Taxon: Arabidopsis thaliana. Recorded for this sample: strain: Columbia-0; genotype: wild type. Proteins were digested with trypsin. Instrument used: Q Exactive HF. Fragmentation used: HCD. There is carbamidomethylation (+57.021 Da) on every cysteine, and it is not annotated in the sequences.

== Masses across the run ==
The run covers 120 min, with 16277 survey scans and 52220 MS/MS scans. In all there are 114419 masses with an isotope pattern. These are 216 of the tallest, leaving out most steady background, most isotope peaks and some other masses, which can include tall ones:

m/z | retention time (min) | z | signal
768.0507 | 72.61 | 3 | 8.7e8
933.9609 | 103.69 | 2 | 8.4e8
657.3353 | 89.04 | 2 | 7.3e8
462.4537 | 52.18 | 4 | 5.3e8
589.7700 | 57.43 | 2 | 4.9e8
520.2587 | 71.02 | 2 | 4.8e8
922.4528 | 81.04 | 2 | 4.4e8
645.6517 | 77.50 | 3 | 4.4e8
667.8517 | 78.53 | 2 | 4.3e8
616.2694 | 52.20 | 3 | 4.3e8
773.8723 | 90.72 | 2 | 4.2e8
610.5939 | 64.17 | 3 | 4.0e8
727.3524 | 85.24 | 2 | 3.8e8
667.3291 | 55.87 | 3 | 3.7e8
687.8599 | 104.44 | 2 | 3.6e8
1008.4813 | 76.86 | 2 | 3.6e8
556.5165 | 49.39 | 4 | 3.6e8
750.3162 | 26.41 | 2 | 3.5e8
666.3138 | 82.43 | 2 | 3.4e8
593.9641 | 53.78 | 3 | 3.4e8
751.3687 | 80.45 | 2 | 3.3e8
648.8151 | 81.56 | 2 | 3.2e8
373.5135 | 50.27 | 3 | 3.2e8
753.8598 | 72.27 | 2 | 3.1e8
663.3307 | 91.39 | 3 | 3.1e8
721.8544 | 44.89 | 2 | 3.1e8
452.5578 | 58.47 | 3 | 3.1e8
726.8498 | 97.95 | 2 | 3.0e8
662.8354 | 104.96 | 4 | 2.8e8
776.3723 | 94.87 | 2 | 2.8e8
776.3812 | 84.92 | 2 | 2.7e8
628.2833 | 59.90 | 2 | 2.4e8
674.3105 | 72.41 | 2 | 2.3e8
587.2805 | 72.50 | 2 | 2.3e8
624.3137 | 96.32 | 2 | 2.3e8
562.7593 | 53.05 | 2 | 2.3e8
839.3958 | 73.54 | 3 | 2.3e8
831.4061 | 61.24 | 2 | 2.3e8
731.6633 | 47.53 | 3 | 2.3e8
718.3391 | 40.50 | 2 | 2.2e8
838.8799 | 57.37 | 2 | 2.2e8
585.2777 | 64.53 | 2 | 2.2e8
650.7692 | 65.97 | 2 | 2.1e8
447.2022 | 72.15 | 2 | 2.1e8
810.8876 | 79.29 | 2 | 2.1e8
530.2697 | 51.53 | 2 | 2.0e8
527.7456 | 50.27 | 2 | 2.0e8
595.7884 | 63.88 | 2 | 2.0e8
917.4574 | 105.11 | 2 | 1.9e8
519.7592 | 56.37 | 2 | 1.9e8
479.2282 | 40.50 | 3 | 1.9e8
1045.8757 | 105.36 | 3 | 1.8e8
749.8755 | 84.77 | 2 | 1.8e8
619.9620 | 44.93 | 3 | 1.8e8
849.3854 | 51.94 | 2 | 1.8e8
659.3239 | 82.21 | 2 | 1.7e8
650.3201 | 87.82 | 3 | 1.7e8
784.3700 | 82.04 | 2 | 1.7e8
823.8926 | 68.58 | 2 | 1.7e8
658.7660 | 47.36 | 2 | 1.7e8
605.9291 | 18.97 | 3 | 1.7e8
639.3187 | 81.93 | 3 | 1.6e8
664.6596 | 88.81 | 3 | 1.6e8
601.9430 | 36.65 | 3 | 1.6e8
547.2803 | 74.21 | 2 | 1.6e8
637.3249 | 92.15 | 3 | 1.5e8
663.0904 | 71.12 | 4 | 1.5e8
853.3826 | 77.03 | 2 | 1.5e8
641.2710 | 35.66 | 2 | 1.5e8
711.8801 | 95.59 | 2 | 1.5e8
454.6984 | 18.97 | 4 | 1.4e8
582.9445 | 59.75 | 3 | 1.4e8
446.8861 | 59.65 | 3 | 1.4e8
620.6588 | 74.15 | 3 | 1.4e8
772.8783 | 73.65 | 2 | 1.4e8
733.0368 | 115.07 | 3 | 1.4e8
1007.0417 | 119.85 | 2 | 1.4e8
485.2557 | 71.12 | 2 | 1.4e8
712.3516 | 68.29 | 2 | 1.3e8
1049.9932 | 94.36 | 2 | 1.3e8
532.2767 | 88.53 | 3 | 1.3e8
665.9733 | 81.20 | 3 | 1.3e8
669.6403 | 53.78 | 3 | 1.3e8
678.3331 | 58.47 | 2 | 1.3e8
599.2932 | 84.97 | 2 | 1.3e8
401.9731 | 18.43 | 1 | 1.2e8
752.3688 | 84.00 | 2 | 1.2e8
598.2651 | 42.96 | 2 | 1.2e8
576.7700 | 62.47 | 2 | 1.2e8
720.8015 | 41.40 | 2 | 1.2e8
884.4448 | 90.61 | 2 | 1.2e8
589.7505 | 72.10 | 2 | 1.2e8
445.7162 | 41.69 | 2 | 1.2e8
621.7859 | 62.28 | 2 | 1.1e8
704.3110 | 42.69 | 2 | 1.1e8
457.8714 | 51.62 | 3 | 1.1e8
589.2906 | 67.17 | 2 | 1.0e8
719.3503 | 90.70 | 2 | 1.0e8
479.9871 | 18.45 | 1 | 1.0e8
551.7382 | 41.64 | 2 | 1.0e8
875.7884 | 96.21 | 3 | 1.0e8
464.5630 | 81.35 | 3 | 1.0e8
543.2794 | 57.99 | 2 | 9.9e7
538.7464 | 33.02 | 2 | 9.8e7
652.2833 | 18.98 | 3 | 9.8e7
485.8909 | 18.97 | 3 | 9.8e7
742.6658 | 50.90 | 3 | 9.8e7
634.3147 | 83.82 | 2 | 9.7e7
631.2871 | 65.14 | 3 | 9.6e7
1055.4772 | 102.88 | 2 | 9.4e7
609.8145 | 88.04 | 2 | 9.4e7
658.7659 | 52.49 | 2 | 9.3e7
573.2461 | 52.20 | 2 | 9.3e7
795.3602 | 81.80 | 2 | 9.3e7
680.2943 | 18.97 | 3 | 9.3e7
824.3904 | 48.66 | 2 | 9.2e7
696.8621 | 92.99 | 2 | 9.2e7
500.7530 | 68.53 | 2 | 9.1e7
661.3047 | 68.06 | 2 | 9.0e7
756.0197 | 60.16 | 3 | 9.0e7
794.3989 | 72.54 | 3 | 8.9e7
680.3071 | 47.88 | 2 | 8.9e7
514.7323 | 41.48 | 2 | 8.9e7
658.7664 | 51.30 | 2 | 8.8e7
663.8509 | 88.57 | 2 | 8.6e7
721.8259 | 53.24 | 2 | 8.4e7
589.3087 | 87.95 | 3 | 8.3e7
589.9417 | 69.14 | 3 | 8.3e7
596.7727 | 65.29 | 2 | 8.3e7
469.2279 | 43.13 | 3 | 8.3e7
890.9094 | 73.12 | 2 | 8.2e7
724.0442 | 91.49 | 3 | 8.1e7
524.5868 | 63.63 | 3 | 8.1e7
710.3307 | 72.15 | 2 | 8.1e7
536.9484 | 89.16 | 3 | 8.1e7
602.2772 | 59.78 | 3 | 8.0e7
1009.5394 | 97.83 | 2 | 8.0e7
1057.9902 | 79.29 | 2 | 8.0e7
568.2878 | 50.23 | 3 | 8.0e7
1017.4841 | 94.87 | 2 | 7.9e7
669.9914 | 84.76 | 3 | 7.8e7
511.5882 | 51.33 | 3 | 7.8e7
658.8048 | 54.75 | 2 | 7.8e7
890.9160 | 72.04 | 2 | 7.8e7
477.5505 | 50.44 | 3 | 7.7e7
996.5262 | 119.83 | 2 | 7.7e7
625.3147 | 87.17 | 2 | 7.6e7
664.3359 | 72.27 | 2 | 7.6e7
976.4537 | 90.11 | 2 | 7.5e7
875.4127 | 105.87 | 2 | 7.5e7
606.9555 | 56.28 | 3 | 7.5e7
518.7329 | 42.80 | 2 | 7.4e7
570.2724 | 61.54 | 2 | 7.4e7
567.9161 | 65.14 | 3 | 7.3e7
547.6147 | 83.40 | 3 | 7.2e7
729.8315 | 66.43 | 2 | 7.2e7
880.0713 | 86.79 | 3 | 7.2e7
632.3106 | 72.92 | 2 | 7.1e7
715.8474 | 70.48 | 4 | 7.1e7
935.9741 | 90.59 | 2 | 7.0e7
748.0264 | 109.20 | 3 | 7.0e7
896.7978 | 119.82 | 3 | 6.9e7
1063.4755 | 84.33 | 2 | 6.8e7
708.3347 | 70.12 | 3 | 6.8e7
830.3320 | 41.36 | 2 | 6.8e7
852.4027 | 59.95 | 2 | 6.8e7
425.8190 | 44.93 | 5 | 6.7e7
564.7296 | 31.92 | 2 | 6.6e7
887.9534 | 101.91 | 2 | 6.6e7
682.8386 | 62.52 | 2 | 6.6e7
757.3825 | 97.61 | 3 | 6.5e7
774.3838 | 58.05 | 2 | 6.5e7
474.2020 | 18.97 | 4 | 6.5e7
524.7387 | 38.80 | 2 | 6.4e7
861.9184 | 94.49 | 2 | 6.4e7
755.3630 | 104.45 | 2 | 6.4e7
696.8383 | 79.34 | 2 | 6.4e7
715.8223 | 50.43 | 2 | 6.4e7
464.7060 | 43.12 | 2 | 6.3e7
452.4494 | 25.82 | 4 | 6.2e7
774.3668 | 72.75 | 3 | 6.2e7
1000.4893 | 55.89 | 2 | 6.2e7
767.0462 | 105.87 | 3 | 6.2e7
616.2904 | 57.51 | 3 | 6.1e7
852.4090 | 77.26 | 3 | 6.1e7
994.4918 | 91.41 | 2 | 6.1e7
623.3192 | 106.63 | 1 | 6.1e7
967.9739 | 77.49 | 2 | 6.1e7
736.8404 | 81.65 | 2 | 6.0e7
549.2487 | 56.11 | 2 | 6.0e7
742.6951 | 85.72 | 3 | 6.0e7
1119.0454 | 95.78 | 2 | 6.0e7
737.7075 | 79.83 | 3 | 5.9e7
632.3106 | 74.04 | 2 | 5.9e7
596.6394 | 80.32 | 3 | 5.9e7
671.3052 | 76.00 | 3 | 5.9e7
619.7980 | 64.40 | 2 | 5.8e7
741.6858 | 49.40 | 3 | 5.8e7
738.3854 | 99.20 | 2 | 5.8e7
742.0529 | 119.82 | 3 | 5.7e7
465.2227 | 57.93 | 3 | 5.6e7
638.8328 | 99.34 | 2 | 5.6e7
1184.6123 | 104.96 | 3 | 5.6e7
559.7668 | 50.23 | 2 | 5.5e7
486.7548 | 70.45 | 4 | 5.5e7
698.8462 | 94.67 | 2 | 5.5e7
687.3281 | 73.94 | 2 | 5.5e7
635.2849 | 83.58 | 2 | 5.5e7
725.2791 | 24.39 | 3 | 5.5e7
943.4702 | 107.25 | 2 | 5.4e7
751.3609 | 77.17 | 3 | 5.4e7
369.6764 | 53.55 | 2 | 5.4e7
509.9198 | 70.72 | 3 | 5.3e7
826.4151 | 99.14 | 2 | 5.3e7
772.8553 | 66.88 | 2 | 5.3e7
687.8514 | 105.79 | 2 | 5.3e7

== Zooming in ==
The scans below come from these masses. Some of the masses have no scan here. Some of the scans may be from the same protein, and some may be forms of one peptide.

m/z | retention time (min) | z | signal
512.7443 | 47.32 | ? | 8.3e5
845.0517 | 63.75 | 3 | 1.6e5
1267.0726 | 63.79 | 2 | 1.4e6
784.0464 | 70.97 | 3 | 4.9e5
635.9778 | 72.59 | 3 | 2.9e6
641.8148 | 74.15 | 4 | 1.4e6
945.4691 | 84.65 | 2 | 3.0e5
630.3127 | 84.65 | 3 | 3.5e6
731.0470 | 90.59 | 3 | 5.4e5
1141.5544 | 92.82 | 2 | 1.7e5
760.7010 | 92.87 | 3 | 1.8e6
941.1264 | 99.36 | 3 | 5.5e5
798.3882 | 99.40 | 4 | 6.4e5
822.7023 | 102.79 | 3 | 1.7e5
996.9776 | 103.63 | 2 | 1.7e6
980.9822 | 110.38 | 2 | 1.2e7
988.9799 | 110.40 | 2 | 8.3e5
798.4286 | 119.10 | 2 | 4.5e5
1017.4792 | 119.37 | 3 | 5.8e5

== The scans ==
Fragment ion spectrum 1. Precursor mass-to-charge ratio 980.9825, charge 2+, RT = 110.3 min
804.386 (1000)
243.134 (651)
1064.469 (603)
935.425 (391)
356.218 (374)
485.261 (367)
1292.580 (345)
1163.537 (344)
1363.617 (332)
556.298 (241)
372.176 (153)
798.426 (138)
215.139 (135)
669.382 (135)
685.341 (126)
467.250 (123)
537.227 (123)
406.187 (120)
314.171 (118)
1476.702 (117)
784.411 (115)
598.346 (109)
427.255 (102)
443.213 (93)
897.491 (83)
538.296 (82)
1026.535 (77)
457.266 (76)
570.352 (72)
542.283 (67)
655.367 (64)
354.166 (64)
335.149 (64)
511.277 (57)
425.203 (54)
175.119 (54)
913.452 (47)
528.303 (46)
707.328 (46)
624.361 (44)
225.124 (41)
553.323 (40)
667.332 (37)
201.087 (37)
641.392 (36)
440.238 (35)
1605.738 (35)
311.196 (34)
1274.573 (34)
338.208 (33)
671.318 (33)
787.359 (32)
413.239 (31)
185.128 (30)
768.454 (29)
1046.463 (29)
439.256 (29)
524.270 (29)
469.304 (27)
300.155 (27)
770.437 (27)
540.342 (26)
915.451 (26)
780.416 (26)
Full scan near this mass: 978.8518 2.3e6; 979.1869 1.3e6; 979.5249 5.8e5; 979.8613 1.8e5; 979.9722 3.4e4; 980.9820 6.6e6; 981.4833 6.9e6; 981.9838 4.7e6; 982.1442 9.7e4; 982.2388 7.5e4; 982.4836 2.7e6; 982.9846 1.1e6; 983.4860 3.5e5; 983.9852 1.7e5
Annotated peaks: y1 +R at 175.119; y2 +C at 335.149; y3 +A at 406.187; y4 +M at 537.227; y6 +GL at 707.328; y7 +P at 804.386; y8 +M at 935.425; y9 +E at 1064.469; y10 +V at 1163.537; y11 +E at 1292.580; y12 +A at 1363.617; y13 +L at 1476.702; y14 +E at 1605.738; b2 +LE at 243.134; b3 +L at 356.218; b4 +E at 485.261; b5 +L at 598.346; b6 +A at 669.382; b7 +E at 798.426; b8 +V at 897.491; b9 +E at 1026.535; y7-NH3 at 787.359; y9-H2O at 1046.463; y11-H2O at 1274.573; b2-H2O at 225.124; b3-H2O at 338.208; b4-H2O at 467.250; b7-H2O at 780.416; a2 at 215.139; a4 at 457.266; a5 at 570.352; int. LA at 185.128; int. AE at 201.087; int. AEV at 300.155; int. ELA at 314.171; int. ELE-H2O at 354.166; int. ELE at 372.176; int. LAEV at 413.239; int. LELA at 427.255; int. ELAE at 443.213
Proposed peptide: LELELAEVEMPGLMACR
Estimated confidence: secure, 99%

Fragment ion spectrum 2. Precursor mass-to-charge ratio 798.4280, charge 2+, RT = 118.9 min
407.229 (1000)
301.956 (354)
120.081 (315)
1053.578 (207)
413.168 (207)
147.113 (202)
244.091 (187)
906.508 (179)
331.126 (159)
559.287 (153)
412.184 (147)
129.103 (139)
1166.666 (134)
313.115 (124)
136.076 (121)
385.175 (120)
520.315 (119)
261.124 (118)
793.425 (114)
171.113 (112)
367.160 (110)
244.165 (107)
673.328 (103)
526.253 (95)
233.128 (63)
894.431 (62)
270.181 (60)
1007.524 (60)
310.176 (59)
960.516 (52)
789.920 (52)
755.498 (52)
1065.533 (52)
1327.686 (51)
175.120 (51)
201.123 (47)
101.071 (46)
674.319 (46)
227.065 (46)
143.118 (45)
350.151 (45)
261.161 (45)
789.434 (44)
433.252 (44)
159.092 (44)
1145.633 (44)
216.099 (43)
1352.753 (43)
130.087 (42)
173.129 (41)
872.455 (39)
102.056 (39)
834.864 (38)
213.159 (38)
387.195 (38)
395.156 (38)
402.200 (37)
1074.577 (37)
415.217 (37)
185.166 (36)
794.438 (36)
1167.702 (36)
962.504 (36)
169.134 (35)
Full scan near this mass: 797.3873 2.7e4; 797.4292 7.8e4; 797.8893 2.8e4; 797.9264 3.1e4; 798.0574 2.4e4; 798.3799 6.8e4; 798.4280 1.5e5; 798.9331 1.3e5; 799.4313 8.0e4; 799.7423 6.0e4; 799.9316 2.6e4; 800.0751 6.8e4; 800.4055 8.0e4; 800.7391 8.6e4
Annotated peaks: y1 +K at 147.113; y2 +Y at 310.176; y3 +P at 407.229; y4 +I at 520.315; y6 +SW at 793.425; y7 +L at 906.508; y8 +F at 1053.578; y9 +L at 1166.666; y11 +SV at 1352.753; b2 +QD at 244.091; b3 +S at 331.126; y1-H2O at 129.103; y1-NH3 at 130.087; b2-NH3 at 227.065; b3-H2O at 313.115; b4-H2O at 412.184; b4-NH3 at 413.168; b5-NH3 at 526.253; b8-H2O at 872.455; a1 at 101.071; a2 at 216.099; p-NH3^2 at 789.920; int. LS-CO at 173.129; int. VL-CO at 185.166; int. LS at 201.123; int. VL at 213.159; int. PY-CO at 233.128; int. PY at 261.124; int. LF at 261.161; int. DSVL at 415.217; F immonium at 120.081; Y immonium at 136.076; W immonium at 159.092
Proposed peptide: QDSVLFLSWIPYK
Estimated confidence: secure, 99%

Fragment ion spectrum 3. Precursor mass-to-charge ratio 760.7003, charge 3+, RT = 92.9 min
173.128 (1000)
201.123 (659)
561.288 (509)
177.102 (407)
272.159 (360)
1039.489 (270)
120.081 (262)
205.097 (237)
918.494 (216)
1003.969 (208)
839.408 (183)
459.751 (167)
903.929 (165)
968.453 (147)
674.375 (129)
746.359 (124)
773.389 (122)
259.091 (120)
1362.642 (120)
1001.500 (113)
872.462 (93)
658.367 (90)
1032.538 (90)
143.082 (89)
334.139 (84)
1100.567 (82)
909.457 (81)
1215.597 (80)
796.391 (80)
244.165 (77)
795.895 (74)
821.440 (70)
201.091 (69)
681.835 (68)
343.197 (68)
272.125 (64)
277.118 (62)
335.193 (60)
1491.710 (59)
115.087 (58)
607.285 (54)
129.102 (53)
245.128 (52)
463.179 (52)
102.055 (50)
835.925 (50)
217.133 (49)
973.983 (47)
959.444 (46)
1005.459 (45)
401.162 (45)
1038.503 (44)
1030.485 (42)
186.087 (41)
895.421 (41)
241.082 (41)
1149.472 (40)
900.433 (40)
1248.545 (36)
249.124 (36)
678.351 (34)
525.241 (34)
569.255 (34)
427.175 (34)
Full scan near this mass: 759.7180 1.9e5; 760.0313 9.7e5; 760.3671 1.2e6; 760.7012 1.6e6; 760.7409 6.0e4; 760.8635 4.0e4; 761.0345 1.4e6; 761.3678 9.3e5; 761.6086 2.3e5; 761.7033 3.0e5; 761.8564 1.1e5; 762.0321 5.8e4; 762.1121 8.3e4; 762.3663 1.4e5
Annotated peaks: y3 +TSK at 335.193; y5 +PE at 561.288; y6 +L at 674.375; y7 +F at 821.440; y8 +P at 918.494; y8^2 at 459.751; y9 +N at 1032.538; y12^2 +HSV at 678.351; y15^2 +EVS at 835.925; y16^2 +F at 909.457; y17^2 +E at 973.983; y18^2 +E at 1038.503; b2 +GF at 205.097; b3 +E at 334.139; b4 +E at 463.179; b10 at 1149.472; b11 +V at 1248.545; y1-H2O at 129.102; a2 at 177.102; E immonium at 102.055; F immonium at 120.081
Proposed peptide: GFEEFEVSHSVNPFLPETSK
Estimated confidence: secure, 99%
Probably co-isolated: SLAAEESVEFDVEVDNSGRPK, charge 3, m/z 760.03; its peaks: b2 at 201.123; y2 at 244.165; b3 at 272.159; b4 at 343.197; y6 at 658.367; y7 at 773.389; y8 at 872.462; y9 at 1001.500; y10 at 1100.567; y11 at 1215.597; y13 at 1491.710

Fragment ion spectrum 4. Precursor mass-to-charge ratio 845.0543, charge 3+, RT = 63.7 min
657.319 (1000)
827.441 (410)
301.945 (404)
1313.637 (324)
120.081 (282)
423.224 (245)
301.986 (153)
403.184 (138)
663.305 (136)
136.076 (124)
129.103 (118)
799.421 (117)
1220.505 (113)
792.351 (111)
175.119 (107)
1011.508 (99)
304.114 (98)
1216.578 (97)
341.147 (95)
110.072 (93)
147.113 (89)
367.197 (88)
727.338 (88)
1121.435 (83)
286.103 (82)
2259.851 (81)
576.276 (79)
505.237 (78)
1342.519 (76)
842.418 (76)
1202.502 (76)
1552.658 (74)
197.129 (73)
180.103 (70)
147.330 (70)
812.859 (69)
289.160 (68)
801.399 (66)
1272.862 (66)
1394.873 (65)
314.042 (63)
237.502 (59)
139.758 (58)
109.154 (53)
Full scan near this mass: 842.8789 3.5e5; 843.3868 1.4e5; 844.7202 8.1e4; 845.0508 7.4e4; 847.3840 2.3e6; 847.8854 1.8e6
Annotated peaks: y1 +R at 175.119; y2 +N at 289.160; y4 +SE at 505.237; y5 +A at 576.276; y6 +S at 663.305; y7 +E at 792.351; y11 at 1216.578; y12 +P at 1313.637; y12^2 at 657.319; b3 +SSE at 304.114; b4 +V at 403.184; b10 at 1121.435; b11 +V at 1220.505; b3-H2O at 286.103; b7-H2O at 727.338; b11-H2O at 1202.502; int. VP at 197.129; int. EVPP at 423.224
Proposed peptide: SSEVVQDSCEVPPVEVESASENR
Estimated confidence: secure, 99%

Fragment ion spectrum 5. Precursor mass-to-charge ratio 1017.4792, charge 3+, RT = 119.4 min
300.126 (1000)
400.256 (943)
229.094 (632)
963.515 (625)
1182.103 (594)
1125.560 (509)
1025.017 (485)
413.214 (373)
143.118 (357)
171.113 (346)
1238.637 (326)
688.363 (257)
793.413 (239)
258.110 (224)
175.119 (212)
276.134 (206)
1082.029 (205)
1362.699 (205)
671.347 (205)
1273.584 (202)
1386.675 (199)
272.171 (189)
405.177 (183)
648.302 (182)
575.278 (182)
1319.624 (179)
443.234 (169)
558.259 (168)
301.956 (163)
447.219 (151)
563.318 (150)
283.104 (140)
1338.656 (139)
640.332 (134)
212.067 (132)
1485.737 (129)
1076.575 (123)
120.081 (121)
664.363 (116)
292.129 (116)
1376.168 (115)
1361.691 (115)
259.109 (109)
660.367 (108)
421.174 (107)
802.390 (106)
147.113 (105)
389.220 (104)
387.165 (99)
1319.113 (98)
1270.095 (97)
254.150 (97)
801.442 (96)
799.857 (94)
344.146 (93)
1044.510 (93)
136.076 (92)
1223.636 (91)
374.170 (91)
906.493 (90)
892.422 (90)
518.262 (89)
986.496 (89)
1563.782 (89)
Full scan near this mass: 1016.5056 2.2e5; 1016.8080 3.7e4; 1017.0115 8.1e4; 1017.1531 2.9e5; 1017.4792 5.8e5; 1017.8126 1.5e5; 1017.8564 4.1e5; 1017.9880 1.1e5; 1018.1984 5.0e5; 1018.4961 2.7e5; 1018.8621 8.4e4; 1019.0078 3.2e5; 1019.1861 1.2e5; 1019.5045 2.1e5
Annotated peaks: y1 +K at 147.113; y4 +PGV at 400.256; y5 +Y at 563.318; y6 +T at 664.363; y7 +E at 793.413; y8 +L at 906.493; y9 +G at 963.515; y11 +M(+15.99)L at 1223.636; y12 +D at 1338.656; y23^2 at 1319.624; y24^2 +I at 1376.168; b2 +NN at 229.094; b3 +A at 300.126; b4 +I at 413.214; b2-NH3 at 212.067; b3-NH3 at 283.104; int. IG-CO at 143.118; int. IG at 171.113; int. PGV at 254.150; F immonium at 120.081; Y immonium at 136.076
Proposed peptide: NNAIVCNIGHFDN(+0.98)EIDM(+15.99)LGLETYPGVK
Estimated confidence: uncertain, 50%
Close rivals: NNAIVCN(+0.98)IGHFDNEIDM(+15.99)LGLETYPGVK [outside chance, 30%]; NNAIVCNIGHFDNEIDM(+15.99)LGLETYPGVK at M+1 [outside chance, 10%]

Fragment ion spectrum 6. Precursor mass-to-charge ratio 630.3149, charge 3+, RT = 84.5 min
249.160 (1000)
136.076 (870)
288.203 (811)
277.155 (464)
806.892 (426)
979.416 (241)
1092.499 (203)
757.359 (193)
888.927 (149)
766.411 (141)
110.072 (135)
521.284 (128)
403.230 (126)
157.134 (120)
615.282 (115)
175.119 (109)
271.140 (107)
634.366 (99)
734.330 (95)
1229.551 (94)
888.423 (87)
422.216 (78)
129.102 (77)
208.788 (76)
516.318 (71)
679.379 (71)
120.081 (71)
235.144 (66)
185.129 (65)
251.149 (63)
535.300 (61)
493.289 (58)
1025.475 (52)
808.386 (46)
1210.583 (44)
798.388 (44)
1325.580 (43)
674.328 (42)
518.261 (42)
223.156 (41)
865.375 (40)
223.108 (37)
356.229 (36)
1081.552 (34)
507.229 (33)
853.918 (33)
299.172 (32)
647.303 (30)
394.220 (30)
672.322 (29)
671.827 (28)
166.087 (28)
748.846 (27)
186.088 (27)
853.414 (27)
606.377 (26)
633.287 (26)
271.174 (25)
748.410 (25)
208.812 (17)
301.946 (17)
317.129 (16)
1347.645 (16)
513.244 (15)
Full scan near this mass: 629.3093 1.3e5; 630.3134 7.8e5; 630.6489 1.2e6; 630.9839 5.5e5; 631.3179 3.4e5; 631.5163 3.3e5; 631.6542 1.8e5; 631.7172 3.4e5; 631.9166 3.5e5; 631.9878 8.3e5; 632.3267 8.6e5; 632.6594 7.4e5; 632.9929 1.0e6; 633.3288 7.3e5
Annotated peaks: y1 +R at 175.119; y2 +L at 288.203; y3 +D at 403.230; y4 +D at 518.261; y5 +E at 647.303; y6 +S at 734.330; y7 +M at 865.375; y8 +N at 979.416; y9 +I at 1092.499; y10 +H at 1229.551; y10^2 at 615.282; y11^2 +L at 671.827; y13^2 +GN at 757.359; y14^2 +V at 806.892; y15^2 +Y at 888.423; b2 +LY at 277.155; y2-NH3 at 271.174; y13-NH3^2 at 748.846; a2 at 249.160; int. LH-CO at 223.156; int. LH at 251.149; int. VGN at 271.140; int. GNLH at 422.216; H immonium at 110.072; Y immonium at 136.076; y15^2+i at 888.927
Proposed peptide: LYVGNLHINMSEDDLR
Estimated confidence: secure, 99%

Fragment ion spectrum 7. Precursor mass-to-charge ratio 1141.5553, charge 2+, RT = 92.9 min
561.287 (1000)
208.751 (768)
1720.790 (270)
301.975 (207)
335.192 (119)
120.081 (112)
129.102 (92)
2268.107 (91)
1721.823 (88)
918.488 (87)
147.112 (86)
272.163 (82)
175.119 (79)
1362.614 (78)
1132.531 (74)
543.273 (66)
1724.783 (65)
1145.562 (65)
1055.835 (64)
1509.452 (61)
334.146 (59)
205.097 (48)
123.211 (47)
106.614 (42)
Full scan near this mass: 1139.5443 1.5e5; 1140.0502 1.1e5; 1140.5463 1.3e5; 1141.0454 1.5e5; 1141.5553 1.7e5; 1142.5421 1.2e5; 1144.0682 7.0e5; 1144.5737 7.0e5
Annotated peaks: y1 +K at 147.112; y3 +TS at 335.192; y5 +PE at 561.287; y8 +PFL at 918.488; b2 +GF at 205.097; y1-H2O at 129.102; y5-H2O at 543.273; F immonium at 120.081
Proposed peptide: GFEEFEVSHSVNPFLPETSK at M+2
Estimated confidence: probable, 85%
Close rivals: none of these [outside chance, 15%]

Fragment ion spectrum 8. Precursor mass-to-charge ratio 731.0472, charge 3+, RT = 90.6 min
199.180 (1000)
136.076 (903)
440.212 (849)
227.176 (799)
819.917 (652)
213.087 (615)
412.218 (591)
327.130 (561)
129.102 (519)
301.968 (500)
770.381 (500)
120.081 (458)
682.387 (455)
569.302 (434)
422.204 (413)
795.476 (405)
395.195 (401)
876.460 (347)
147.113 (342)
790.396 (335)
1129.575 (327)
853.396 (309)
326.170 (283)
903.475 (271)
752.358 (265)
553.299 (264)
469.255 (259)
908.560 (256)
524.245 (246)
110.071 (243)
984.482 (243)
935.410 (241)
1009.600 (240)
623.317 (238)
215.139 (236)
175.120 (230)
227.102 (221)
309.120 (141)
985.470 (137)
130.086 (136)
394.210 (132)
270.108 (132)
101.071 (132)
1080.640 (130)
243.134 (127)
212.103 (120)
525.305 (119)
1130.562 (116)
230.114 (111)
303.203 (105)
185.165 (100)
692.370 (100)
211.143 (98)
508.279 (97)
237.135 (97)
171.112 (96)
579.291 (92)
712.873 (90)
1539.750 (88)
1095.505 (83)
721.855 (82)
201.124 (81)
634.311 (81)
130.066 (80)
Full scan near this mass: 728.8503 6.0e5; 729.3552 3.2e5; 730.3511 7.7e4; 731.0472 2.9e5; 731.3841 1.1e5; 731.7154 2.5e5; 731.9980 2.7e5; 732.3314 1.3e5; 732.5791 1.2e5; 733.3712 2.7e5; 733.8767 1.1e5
Annotated peaks: y1 +K at 147.113; y3 +GV at 303.203; y5 +HE at 569.302; y6 +I at 682.387; y7 +L at 795.476; y8 +L at 908.560; y9 +T at 1009.600; y10 +A at 1080.640; y14^2 at 712.873; y15 +D at 1539.750; y15^2 at 770.381; y16^2 +V at 819.917; y17^2 +I at 876.460; b3 +GGP at 212.103; b4 +D at 327.130; b5 +L at 440.212; b6 +I at 553.299; y1-H2O at 129.102; y1-NH3 at 130.086; b4-H2O at 309.120; b5-H2O at 422.204; a5 at 412.218; a6 at 525.305; int. GPD at 270.108; int. PDL at 326.170; H immonium at 110.071
Proposed peptide: GGPDLIVDDGGDATLLIHEGVK
Estimated confidence: secure, 99%

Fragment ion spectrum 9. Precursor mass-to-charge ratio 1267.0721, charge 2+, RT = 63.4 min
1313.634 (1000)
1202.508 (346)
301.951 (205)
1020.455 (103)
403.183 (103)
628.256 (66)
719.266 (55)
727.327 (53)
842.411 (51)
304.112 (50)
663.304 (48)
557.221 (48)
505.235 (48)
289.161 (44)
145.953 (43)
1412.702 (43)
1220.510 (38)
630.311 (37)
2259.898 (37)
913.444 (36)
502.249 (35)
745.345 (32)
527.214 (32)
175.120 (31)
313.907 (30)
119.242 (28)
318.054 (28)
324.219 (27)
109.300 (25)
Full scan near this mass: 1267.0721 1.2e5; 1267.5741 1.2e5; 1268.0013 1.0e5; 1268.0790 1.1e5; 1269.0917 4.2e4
Same neutral mass as scan 4, in a different charge state and at about the same time. Shared peaks include scan 4's b3, b4, b11, y1, y2, y4, y6 and y12.
Annotated peaks: y1 +R at 175.120; y2 +N at 289.161; y4 +SE at 505.235; y6 +SA at 663.304; y9 +EVE at 1020.455; y12 +PPV at 1313.634; y13 +V at 1412.702; b3 +SSE at 304.112; b4 +V at 403.183; b5 +V at 502.249; b6 +Q at 630.311; b7 +D at 745.345; b11 at 1220.510; b7-H2O at 727.327; b11-H2O at 1202.508
Proposed peptide: SSEVVQDSCEVPPVEVESASENR
Estimated confidence: secure, 99%

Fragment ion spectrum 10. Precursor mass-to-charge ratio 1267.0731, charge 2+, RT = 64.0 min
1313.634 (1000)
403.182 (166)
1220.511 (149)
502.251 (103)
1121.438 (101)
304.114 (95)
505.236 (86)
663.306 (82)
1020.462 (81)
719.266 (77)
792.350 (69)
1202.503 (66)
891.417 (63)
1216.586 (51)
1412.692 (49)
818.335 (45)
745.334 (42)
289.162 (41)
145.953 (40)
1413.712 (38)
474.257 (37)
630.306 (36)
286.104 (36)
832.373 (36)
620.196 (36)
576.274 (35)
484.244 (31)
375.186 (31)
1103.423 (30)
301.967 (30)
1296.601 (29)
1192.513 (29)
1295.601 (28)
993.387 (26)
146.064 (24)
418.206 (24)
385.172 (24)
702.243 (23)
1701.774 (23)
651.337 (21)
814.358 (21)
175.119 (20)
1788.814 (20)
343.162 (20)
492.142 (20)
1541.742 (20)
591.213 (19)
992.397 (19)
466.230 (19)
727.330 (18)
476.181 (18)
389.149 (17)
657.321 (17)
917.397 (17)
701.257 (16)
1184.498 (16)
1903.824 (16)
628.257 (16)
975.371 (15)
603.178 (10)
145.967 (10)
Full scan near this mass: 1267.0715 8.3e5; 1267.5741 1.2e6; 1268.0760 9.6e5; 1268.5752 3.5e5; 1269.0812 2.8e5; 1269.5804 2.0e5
Same precursor as scan 9. Recurring here: scan 9's b11, y1, y2, y4, y6, y9, y12 and y13.
Annotated peaks: y1 +R at 175.119; y2 +N at 289.162; y3 +E at 418.206; y4 +S at 505.236; y5 +A at 576.274; y6 +S at 663.306; y7 +E at 792.350; y8 +V at 891.417; y9 +E at 1020.462; y11 +PV at 1216.586; y12 +P at 1313.634; y12^2 at 657.321; y13 +V at 1412.692; y14 +E at 1541.742; y15 +C at 1701.774; y16 +S at 1788.814; y17 +D at 1903.824; b3 +SSE at 304.114; b4 +V at 403.182; b5 +V at 502.251; b6 +Q at 630.306; b7 +D at 745.334; b8 +S at 832.373; b9 +C at 992.397; b10 +E at 1121.438; b11 +V at 1220.511; y12-NH3 at 1296.601; b3-H2O at 286.104; b4-H2O at 385.172; b5-H2O at 484.244; b7-H2O at 727.330; b8-H2O at 814.358; b9-NH3 at 975.371; b10-H2O at 1103.423; b11-H2O at 1202.503; a4 at 375.186; a5 at 474.257; a11 at 1192.513; int. VQD at 343.162; int. CEV at 389.149; int. SCEV at 476.181; int. DSCE at 492.142; int. PPVEVE at 651.337
Proposed peptide: SSEVVQDSCEVPPVEVESASENR
Estimated confidence: secure, 99%

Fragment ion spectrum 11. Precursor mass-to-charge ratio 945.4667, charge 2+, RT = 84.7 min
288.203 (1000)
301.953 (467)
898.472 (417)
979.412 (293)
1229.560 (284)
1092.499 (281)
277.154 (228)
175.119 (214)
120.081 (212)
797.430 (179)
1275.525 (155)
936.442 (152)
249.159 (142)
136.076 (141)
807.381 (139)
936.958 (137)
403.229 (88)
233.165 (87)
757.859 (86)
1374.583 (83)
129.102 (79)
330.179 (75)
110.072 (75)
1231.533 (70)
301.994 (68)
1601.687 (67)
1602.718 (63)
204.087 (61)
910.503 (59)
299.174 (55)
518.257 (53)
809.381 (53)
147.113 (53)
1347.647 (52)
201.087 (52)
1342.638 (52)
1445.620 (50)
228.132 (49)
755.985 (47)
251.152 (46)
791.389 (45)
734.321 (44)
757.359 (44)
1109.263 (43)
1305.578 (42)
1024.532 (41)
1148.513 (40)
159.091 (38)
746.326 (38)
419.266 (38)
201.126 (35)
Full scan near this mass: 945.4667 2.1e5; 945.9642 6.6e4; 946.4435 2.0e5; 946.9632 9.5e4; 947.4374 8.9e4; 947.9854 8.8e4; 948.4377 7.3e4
Annotated peaks: y1 +R at 175.119; y2 +L at 288.203; y3 +D at 403.229; y4 +D at 518.257; y8 at 979.412; y9 +I at 1092.499; y10 +H at 1229.560; y11 +L at 1342.638; y13^2 +GN at 757.359; b2 +LY at 277.154; b7 at 797.430; a2 at 249.159; p-NH3^2 at 936.442; int. NL at 228.132; int. LH at 251.152; H immonium at 110.072; Y immonium at 136.076; y13^2+i at 757.859
Proposed peptide: LYVGNLHINMSEDDLR at M+1
Estimated confidence: secure, 99%

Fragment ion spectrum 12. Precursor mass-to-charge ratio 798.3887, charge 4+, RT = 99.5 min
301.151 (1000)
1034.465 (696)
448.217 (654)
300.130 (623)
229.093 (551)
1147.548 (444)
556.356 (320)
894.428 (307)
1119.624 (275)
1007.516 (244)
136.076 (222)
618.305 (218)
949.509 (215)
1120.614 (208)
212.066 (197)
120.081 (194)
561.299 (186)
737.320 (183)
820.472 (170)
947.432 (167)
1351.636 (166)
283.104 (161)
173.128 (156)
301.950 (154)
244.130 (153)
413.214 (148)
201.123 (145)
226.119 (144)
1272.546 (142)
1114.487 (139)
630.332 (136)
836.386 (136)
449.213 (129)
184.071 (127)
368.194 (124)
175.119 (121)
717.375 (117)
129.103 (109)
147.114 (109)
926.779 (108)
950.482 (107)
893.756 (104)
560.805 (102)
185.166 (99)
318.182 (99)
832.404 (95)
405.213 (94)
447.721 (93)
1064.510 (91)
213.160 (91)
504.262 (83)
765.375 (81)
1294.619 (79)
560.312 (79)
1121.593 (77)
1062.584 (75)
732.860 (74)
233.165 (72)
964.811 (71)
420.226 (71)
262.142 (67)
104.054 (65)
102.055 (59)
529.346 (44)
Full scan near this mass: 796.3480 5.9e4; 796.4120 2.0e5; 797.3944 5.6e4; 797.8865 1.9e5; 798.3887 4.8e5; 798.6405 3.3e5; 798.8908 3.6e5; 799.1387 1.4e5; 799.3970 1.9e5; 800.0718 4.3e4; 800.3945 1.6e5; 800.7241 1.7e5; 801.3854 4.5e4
Annotated peaks: y1 +R at 175.119; y5 at 556.356; y7 +TY at 820.472; y8 +E at 949.509; y9 +L at 1062.584; y10 +G at 1119.624; y10^2 at 560.312; y23^3 at 893.756; y24^3 +V at 926.779; b2 +NN at 229.093; b3 +A at 300.130; b4 +I at 413.214; b2-NH3 at 212.066; b3-NH3 at 283.104; E immonium at 102.055; M immonium at 104.054; F immonium at 120.081; Y immonium at 136.076
Proposed peptide: NNAIVCN(+0.98)IGHFDNEIDMLGLETYPGVKR
Estimated confidence: outside chance, 35%
Close rivals: NNAIVCNIGHFDN(+0.98)EIDMLGLETYPGVKR [outside chance, 35%]; NNAIVCNIGHFDNEIDMLGLETYPGVKR at M+1 [outside chance, 10%]; none of these [outside chance, 20%]

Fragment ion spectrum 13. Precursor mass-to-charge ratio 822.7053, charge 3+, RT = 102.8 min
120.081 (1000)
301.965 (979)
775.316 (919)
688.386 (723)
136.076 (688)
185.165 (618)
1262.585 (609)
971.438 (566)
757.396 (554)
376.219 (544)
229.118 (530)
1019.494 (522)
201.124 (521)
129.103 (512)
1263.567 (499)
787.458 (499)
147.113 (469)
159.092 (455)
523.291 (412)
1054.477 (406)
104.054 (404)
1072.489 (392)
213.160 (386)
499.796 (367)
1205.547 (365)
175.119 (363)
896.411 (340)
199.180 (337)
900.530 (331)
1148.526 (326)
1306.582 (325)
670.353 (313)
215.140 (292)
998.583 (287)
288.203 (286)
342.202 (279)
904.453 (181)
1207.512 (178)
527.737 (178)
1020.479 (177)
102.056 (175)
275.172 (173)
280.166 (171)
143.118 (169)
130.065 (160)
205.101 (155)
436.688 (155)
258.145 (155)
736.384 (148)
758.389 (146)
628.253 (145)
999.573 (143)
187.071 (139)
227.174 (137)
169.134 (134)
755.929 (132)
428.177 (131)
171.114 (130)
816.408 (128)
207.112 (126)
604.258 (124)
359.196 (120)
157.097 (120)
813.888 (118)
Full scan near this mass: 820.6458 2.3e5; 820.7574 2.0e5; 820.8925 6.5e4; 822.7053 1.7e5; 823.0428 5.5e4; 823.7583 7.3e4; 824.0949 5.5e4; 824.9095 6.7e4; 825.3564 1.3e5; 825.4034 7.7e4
Annotated peaks: y1 +K at 147.113; y2 +Q at 275.172; y3 +T at 376.219; y4 +F at 523.291; y5 +F at 670.353; y6 +S at 757.396; y7 +F at 904.453; y8 +D at 1019.494; y9 +E at 1148.526; y10 +G at 1205.547; y11 +G at 1262.585; b5 at 628.253; b6 +F at 775.316; b7^2 +P at 436.688; b8 +V at 971.438; b9 +T at 1072.489; y1-H2O at 129.103; y2-NH3 at 258.145; y3-NH3 at 359.196; b7-NH3^2 at 428.177; b9-H2O at 1054.477; b9-H2O^2 at 527.737; int. GE at 187.071; int. VT at 201.124; E immonium at 102.056; M immonium at 104.054; F immonium at 120.081
Proposed peptide: NNFHDFPVTMGGEDFSFFTQK at M+1
Estimated confidence: secure, 99%

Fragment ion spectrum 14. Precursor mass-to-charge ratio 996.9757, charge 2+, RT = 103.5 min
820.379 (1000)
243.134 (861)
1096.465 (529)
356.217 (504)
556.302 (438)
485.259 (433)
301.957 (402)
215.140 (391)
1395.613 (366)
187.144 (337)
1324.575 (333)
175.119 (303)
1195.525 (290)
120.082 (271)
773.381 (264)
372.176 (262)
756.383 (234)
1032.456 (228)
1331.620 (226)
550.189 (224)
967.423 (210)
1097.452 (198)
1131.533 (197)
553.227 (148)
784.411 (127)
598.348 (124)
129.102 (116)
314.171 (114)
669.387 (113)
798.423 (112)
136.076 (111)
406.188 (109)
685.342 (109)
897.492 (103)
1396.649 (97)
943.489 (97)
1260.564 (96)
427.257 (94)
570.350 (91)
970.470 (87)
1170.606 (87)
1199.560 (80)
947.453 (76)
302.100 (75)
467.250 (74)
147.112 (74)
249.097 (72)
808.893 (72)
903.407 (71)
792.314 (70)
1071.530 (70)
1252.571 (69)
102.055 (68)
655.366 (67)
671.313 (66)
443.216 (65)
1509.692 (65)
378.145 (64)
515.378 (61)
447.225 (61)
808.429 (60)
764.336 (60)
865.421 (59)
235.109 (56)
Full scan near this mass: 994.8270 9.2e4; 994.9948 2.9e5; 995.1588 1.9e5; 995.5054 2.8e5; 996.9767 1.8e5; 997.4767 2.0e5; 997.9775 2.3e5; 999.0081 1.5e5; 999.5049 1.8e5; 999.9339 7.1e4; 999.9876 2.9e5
Against scan 1, the neutral mass is about 31.99 Da heavier. The peaks in common include that scan's b3, b4, b5, b6, b7, b8, y1 and y3. Moved by the same mass: scan 1's y8 to 967.423, y9 to 1096.465, y10 to 1195.525, y11 to 1324.575, y12 to 1395.613.
Annotated peaks: y1 +R at 175.119; y3 +AC at 406.188; y4 +M(+15.99) at 553.227; y7 +PGL at 820.379; y8 +M(+15.99) at 967.423; y9 +E at 1096.465; y10 +V at 1195.525; y11 +E at 1324.575; y12 +A at 1395.613; b2 +LE at 243.134; b3 +L at 356.217; b4 +E at 485.259; b5 +L at 598.348; b6 +A at 669.387; b7 +E at 798.423; b8 +V at 897.492; y7-CH4SO at 756.383; y9-CH4SO at 1032.456; y10-CH4SO at 1131.533; b4-H2O at 467.250; a2 at 215.140; a5 at 570.350; int. ELA at 314.171; int. ELE at 372.176; int. LELA at 427.257; int. ELAE at 443.216; E immonium at 102.055
Proposed peptide: LELELAEVEM(+15.99)PGLM(+15.99)ACR
Estimated confidence: secure, 99%

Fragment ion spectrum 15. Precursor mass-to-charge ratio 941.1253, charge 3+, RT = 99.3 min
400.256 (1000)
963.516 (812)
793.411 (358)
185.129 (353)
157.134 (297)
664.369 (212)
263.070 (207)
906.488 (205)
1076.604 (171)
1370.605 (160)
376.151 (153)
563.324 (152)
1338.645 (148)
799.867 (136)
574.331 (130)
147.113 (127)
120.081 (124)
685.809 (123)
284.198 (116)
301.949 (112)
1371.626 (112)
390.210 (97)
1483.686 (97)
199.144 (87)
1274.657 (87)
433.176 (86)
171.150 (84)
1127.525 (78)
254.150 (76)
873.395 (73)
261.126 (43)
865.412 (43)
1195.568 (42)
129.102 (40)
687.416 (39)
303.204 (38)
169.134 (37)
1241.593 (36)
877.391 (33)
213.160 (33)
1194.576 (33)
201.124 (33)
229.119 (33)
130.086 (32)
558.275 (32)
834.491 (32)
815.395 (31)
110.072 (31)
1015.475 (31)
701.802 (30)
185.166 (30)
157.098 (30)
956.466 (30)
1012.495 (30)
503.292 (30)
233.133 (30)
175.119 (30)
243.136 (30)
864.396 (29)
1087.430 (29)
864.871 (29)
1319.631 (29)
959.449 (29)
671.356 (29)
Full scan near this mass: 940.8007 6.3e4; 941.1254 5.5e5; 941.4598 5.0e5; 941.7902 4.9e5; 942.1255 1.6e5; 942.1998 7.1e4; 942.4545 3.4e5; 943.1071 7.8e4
Annotated peaks: y1 +K at 147.113; y3 +GV at 303.204; y4 +P at 400.256; y5 +Y at 563.324; y6 +T at 664.369; y7 +E at 793.411; y8 +L at 906.488; y9 +G at 963.516; y10 +L at 1076.604; y12 +DM(+15.99) at 1338.645; b2 +AI at 185.129; b3 +V at 284.198; b5 +CN at 558.275; b6 +I at 671.356; b9 +GHF at 1012.495; b10 +D at 1127.525; b11 +N at 1241.593; b12 +E at 1370.605; b12^2 at 685.809; b13 +I at 1483.686; b14^2 +D at 799.867; b15^2 +M(+15.99) at 873.395; y1-H2O at 129.102; y1-NH3 at 130.086; y12-CH4SO at 1274.657; b15-H2O^2 at 864.396; b15-NH3^2 at 864.871; a2 at 157.134; int. GV at 157.098; int. IV-CO at 185.166; int. ID-CO at 201.124; int. IV at 213.160; int. ID at 229.119; int. M(+15.99)L-CO at 233.133; int. EI at 243.136; int. PGV at 254.150; int. M(+15.99)L at 261.126; int. DM(+15.99) at 263.070; int. IDM(+15.99) at 376.151; int. DM(+15.99)LG at 433.176; H immonium at 110.072; F immonium at 120.081
Proposed peptide: AIVCNIGHFDNEIDM(+15.99)LGLETYPGVK
Estimated confidence: secure, 99%

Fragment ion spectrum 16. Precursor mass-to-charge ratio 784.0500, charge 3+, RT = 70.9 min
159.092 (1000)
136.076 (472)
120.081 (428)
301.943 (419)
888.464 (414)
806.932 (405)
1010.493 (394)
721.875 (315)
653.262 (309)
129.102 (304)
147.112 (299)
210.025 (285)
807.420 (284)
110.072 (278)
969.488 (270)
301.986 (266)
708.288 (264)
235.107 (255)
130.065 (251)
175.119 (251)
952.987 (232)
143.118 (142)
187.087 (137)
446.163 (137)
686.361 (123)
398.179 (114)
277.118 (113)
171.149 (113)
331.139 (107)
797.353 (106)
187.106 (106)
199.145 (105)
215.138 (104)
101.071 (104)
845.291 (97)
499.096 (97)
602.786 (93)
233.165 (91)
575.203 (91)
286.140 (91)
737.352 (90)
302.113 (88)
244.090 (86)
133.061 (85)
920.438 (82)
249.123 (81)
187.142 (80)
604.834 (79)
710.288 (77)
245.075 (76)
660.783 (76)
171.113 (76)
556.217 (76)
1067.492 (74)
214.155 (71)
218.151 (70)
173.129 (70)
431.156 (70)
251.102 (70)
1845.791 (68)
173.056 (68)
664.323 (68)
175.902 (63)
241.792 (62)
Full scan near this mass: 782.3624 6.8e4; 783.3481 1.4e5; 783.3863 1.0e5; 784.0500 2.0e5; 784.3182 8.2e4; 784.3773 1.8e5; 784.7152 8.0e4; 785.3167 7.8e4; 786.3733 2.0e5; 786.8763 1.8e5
Annotated peaks: y1 +R at 175.119; y10^2 at 604.834; y11^2 +Y at 686.361; y12^2 +A at 721.875; y14^2 +GI at 806.932; y15^2 +Y at 888.464; y16^2 +E at 952.987; y17^2 +D at 1010.493; b3 +SGW at 331.139; b4 +D at 446.163; b5 +E at 575.203; int. WDE at 431.156; H immonium at 110.072; Y immonium at 136.076; W immonium at 159.092
Proposed peptide: SGWDEYGIAYSRPTENVHIR
Estimated confidence: probable, 90%

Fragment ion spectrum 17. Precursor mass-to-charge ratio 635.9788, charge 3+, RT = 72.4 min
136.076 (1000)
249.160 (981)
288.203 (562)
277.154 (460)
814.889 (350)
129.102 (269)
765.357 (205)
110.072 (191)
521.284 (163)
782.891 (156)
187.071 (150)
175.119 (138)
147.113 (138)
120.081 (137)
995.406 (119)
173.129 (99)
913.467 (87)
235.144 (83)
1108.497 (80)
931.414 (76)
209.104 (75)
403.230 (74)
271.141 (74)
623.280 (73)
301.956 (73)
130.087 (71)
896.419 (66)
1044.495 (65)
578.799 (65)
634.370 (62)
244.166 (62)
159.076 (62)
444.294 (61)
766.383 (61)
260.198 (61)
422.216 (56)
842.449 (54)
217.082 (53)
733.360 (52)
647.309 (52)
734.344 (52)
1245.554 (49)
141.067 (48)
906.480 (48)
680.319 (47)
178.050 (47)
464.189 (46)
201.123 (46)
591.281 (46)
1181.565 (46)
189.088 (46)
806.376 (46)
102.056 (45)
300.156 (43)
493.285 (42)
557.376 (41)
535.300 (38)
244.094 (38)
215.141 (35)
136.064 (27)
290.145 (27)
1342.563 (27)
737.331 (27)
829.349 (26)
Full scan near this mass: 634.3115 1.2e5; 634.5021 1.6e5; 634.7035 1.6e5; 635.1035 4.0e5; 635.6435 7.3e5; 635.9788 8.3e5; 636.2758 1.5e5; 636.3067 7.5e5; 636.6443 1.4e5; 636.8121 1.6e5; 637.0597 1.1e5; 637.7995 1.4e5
Annotated peaks: y1 +R at 175.119; y2 +L at 288.203; y3 +D at 403.230; y8 at 995.406; y9 +I at 1108.497; y10 +H at 1245.554; y10^2 at 623.280; y13^2 +GNL at 765.357; y14^2 +V at 814.889; y15^2 +Y at 896.419; b2 +LY at 277.154; y8-CH4SO at 931.414; y9-CH4SO at 1044.495; y10-CH4SO^2 at 591.281; y13-CH4SO^2 at 733.360; y14-CH4SO^2 at 782.891; y14-NH3^2 at 806.376; a2 at 249.160; int. SE-CO at 189.088; int. SE at 217.082; int. VGN at 271.141; int. GNLH at 422.216; E immonium at 102.056; H immonium at 110.072; Y immonium at 136.076
Proposed peptide: LYVGNLHINM(+15.99)SEDDLR at M+1
Estimated confidence: secure, 99%

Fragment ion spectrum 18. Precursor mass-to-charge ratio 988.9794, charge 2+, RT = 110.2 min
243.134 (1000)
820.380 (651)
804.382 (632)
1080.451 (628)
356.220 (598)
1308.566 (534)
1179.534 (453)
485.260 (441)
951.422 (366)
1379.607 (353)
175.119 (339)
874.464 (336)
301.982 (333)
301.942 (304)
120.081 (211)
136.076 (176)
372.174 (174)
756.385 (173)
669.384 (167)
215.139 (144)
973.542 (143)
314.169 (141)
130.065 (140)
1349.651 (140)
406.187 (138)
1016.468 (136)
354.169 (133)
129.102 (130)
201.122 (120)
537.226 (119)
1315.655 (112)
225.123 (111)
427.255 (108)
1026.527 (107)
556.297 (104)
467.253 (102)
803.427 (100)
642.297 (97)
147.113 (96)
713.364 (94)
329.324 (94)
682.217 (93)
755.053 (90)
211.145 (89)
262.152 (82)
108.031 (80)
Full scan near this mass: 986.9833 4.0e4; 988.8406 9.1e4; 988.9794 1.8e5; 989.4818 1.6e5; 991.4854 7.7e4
Compared with scan 14, this peptide measures about 15.99 Da lighter. Recurring here: that scan's b2, b3, b4, b6, y1 and y3. Moved by the same mass: that scan's y4 to 537.226, y7 to 804.382, y8 to 951.422, y9 to 1080.451, y10 to 1179.534.
Annotated peaks: y1 +R at 175.119; y3 +AC at 406.187; y4 +M at 537.226; y7 +PGL at 804.382; y8 +M(+15.99) at 951.422; y9 +E at 1080.451; y10 +V at 1179.534; y11 +E at 1308.566; y12 +A at 1379.607; b2 +LE at 243.134; b3 +L at 356.220; b4 +E at 485.260; b6 +LA at 669.384; b9 +EVE at 1026.527; y9-CH4SO at 1016.468; b2-H2O at 225.123; b4-H2O at 467.253; a2 at 215.139; int. ELA at 314.169; int. ELE at 372.174; int. LELA at 427.255
Proposed peptide: LELELAEVEM(+15.99)PGLMACR
Estimated confidence: favoured, 80%
Close rivals: LELELAEVEMPGLM(+15.99)ACR [outside chance, 20%]

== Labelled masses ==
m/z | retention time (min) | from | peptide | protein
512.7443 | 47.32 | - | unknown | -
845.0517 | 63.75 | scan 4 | SSEVVQDSCEVPPVEVESASENR | Uncharacterized protein (A0A178UZF5)
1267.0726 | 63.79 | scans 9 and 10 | SSEVVQDSCEVPPVEVESASENR | Uncharacterized protein (A0A178UZF5)
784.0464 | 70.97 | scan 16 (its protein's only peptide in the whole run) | SGWDEYGIAYSRPTENVHIR | Pectin lyase-like superfamily protein (A0A1I9LN94) (rests on one peptide)
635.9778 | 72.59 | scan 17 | LYVGNLHINM(+15.99)SEDDLR at M+1 | Splicing factor, CC1-like protein (F4ILE1)
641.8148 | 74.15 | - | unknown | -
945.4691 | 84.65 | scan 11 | LYVGNLHINMSEDDLR at M+1 | Splicing factor, CC1-like protein (F4ILE1)
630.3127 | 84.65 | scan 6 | LYVGNLHINMSEDDLR | Splicing factor, CC1-like protein (F4ILE1)
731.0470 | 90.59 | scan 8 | GGPDLIVDDGGDATLLIHEGVK | SAHH1 (or a close relative)
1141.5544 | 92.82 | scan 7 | GFEEFEVSHSVNPFLPETSK at M+2 | Uncharacterized protein (A0A178UZF5)
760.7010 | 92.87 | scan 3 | GFEEFEVSHSVNPFLPETSK | Uncharacterized protein (A0A178UZF5)
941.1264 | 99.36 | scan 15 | AIVCNIGHFDNEIDM(+15.99)LGLETYPGVK | SAHH1 (or a close relative)
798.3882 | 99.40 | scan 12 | NNAIVCN(+0.98)IGHFDNEIDMLGLETYPGVKR (only a guess) | SAHH1 (or a close relative), if the peptide is right
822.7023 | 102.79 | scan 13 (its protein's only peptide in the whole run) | NNFHDFPVTMGGEDFSFFTQK at M+1 | hypothetical protein (A0A7G2EF54) (rests on one peptide)
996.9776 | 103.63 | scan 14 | LELELAEVEM(+15.99)PGLM(+15.99)ACR | SAHH1
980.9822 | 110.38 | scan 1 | LELELAEVEMPGLMACR | SAHH1
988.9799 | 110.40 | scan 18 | LELELAEVEM(+15.99)PGLMACR (site uncertain) | SAHH1
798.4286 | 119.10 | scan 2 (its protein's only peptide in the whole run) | QDSVLFLSWIPYK | TBC1 domain family member 15 (F4KG91) (rests on one peptide)
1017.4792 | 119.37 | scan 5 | NNAIVCNIGHFDN(+0.98)EIDM(+15.99)LGLETYPGVK (modification uncertain) | SAHH1 (or a close relative)

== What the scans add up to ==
- Scans 1, 5, 8, 14, 15 and 18: 4 peptides of Adenosylhomocysteinase 1 (SAHH1, O23255). These scans cover residues 27-43, 131-152 and 341-367 of its 485 residues. 3 of the peptides could also come from a close relative. Scan 12 may belong here too.
- Scans 3, 4, 7, 9 and 10: 2 peptides of Uncharacterized protein (AXX17_At4g16310, A0A178UZF5). These scans cover residues 155-177 and 322-341 of its 785 residues.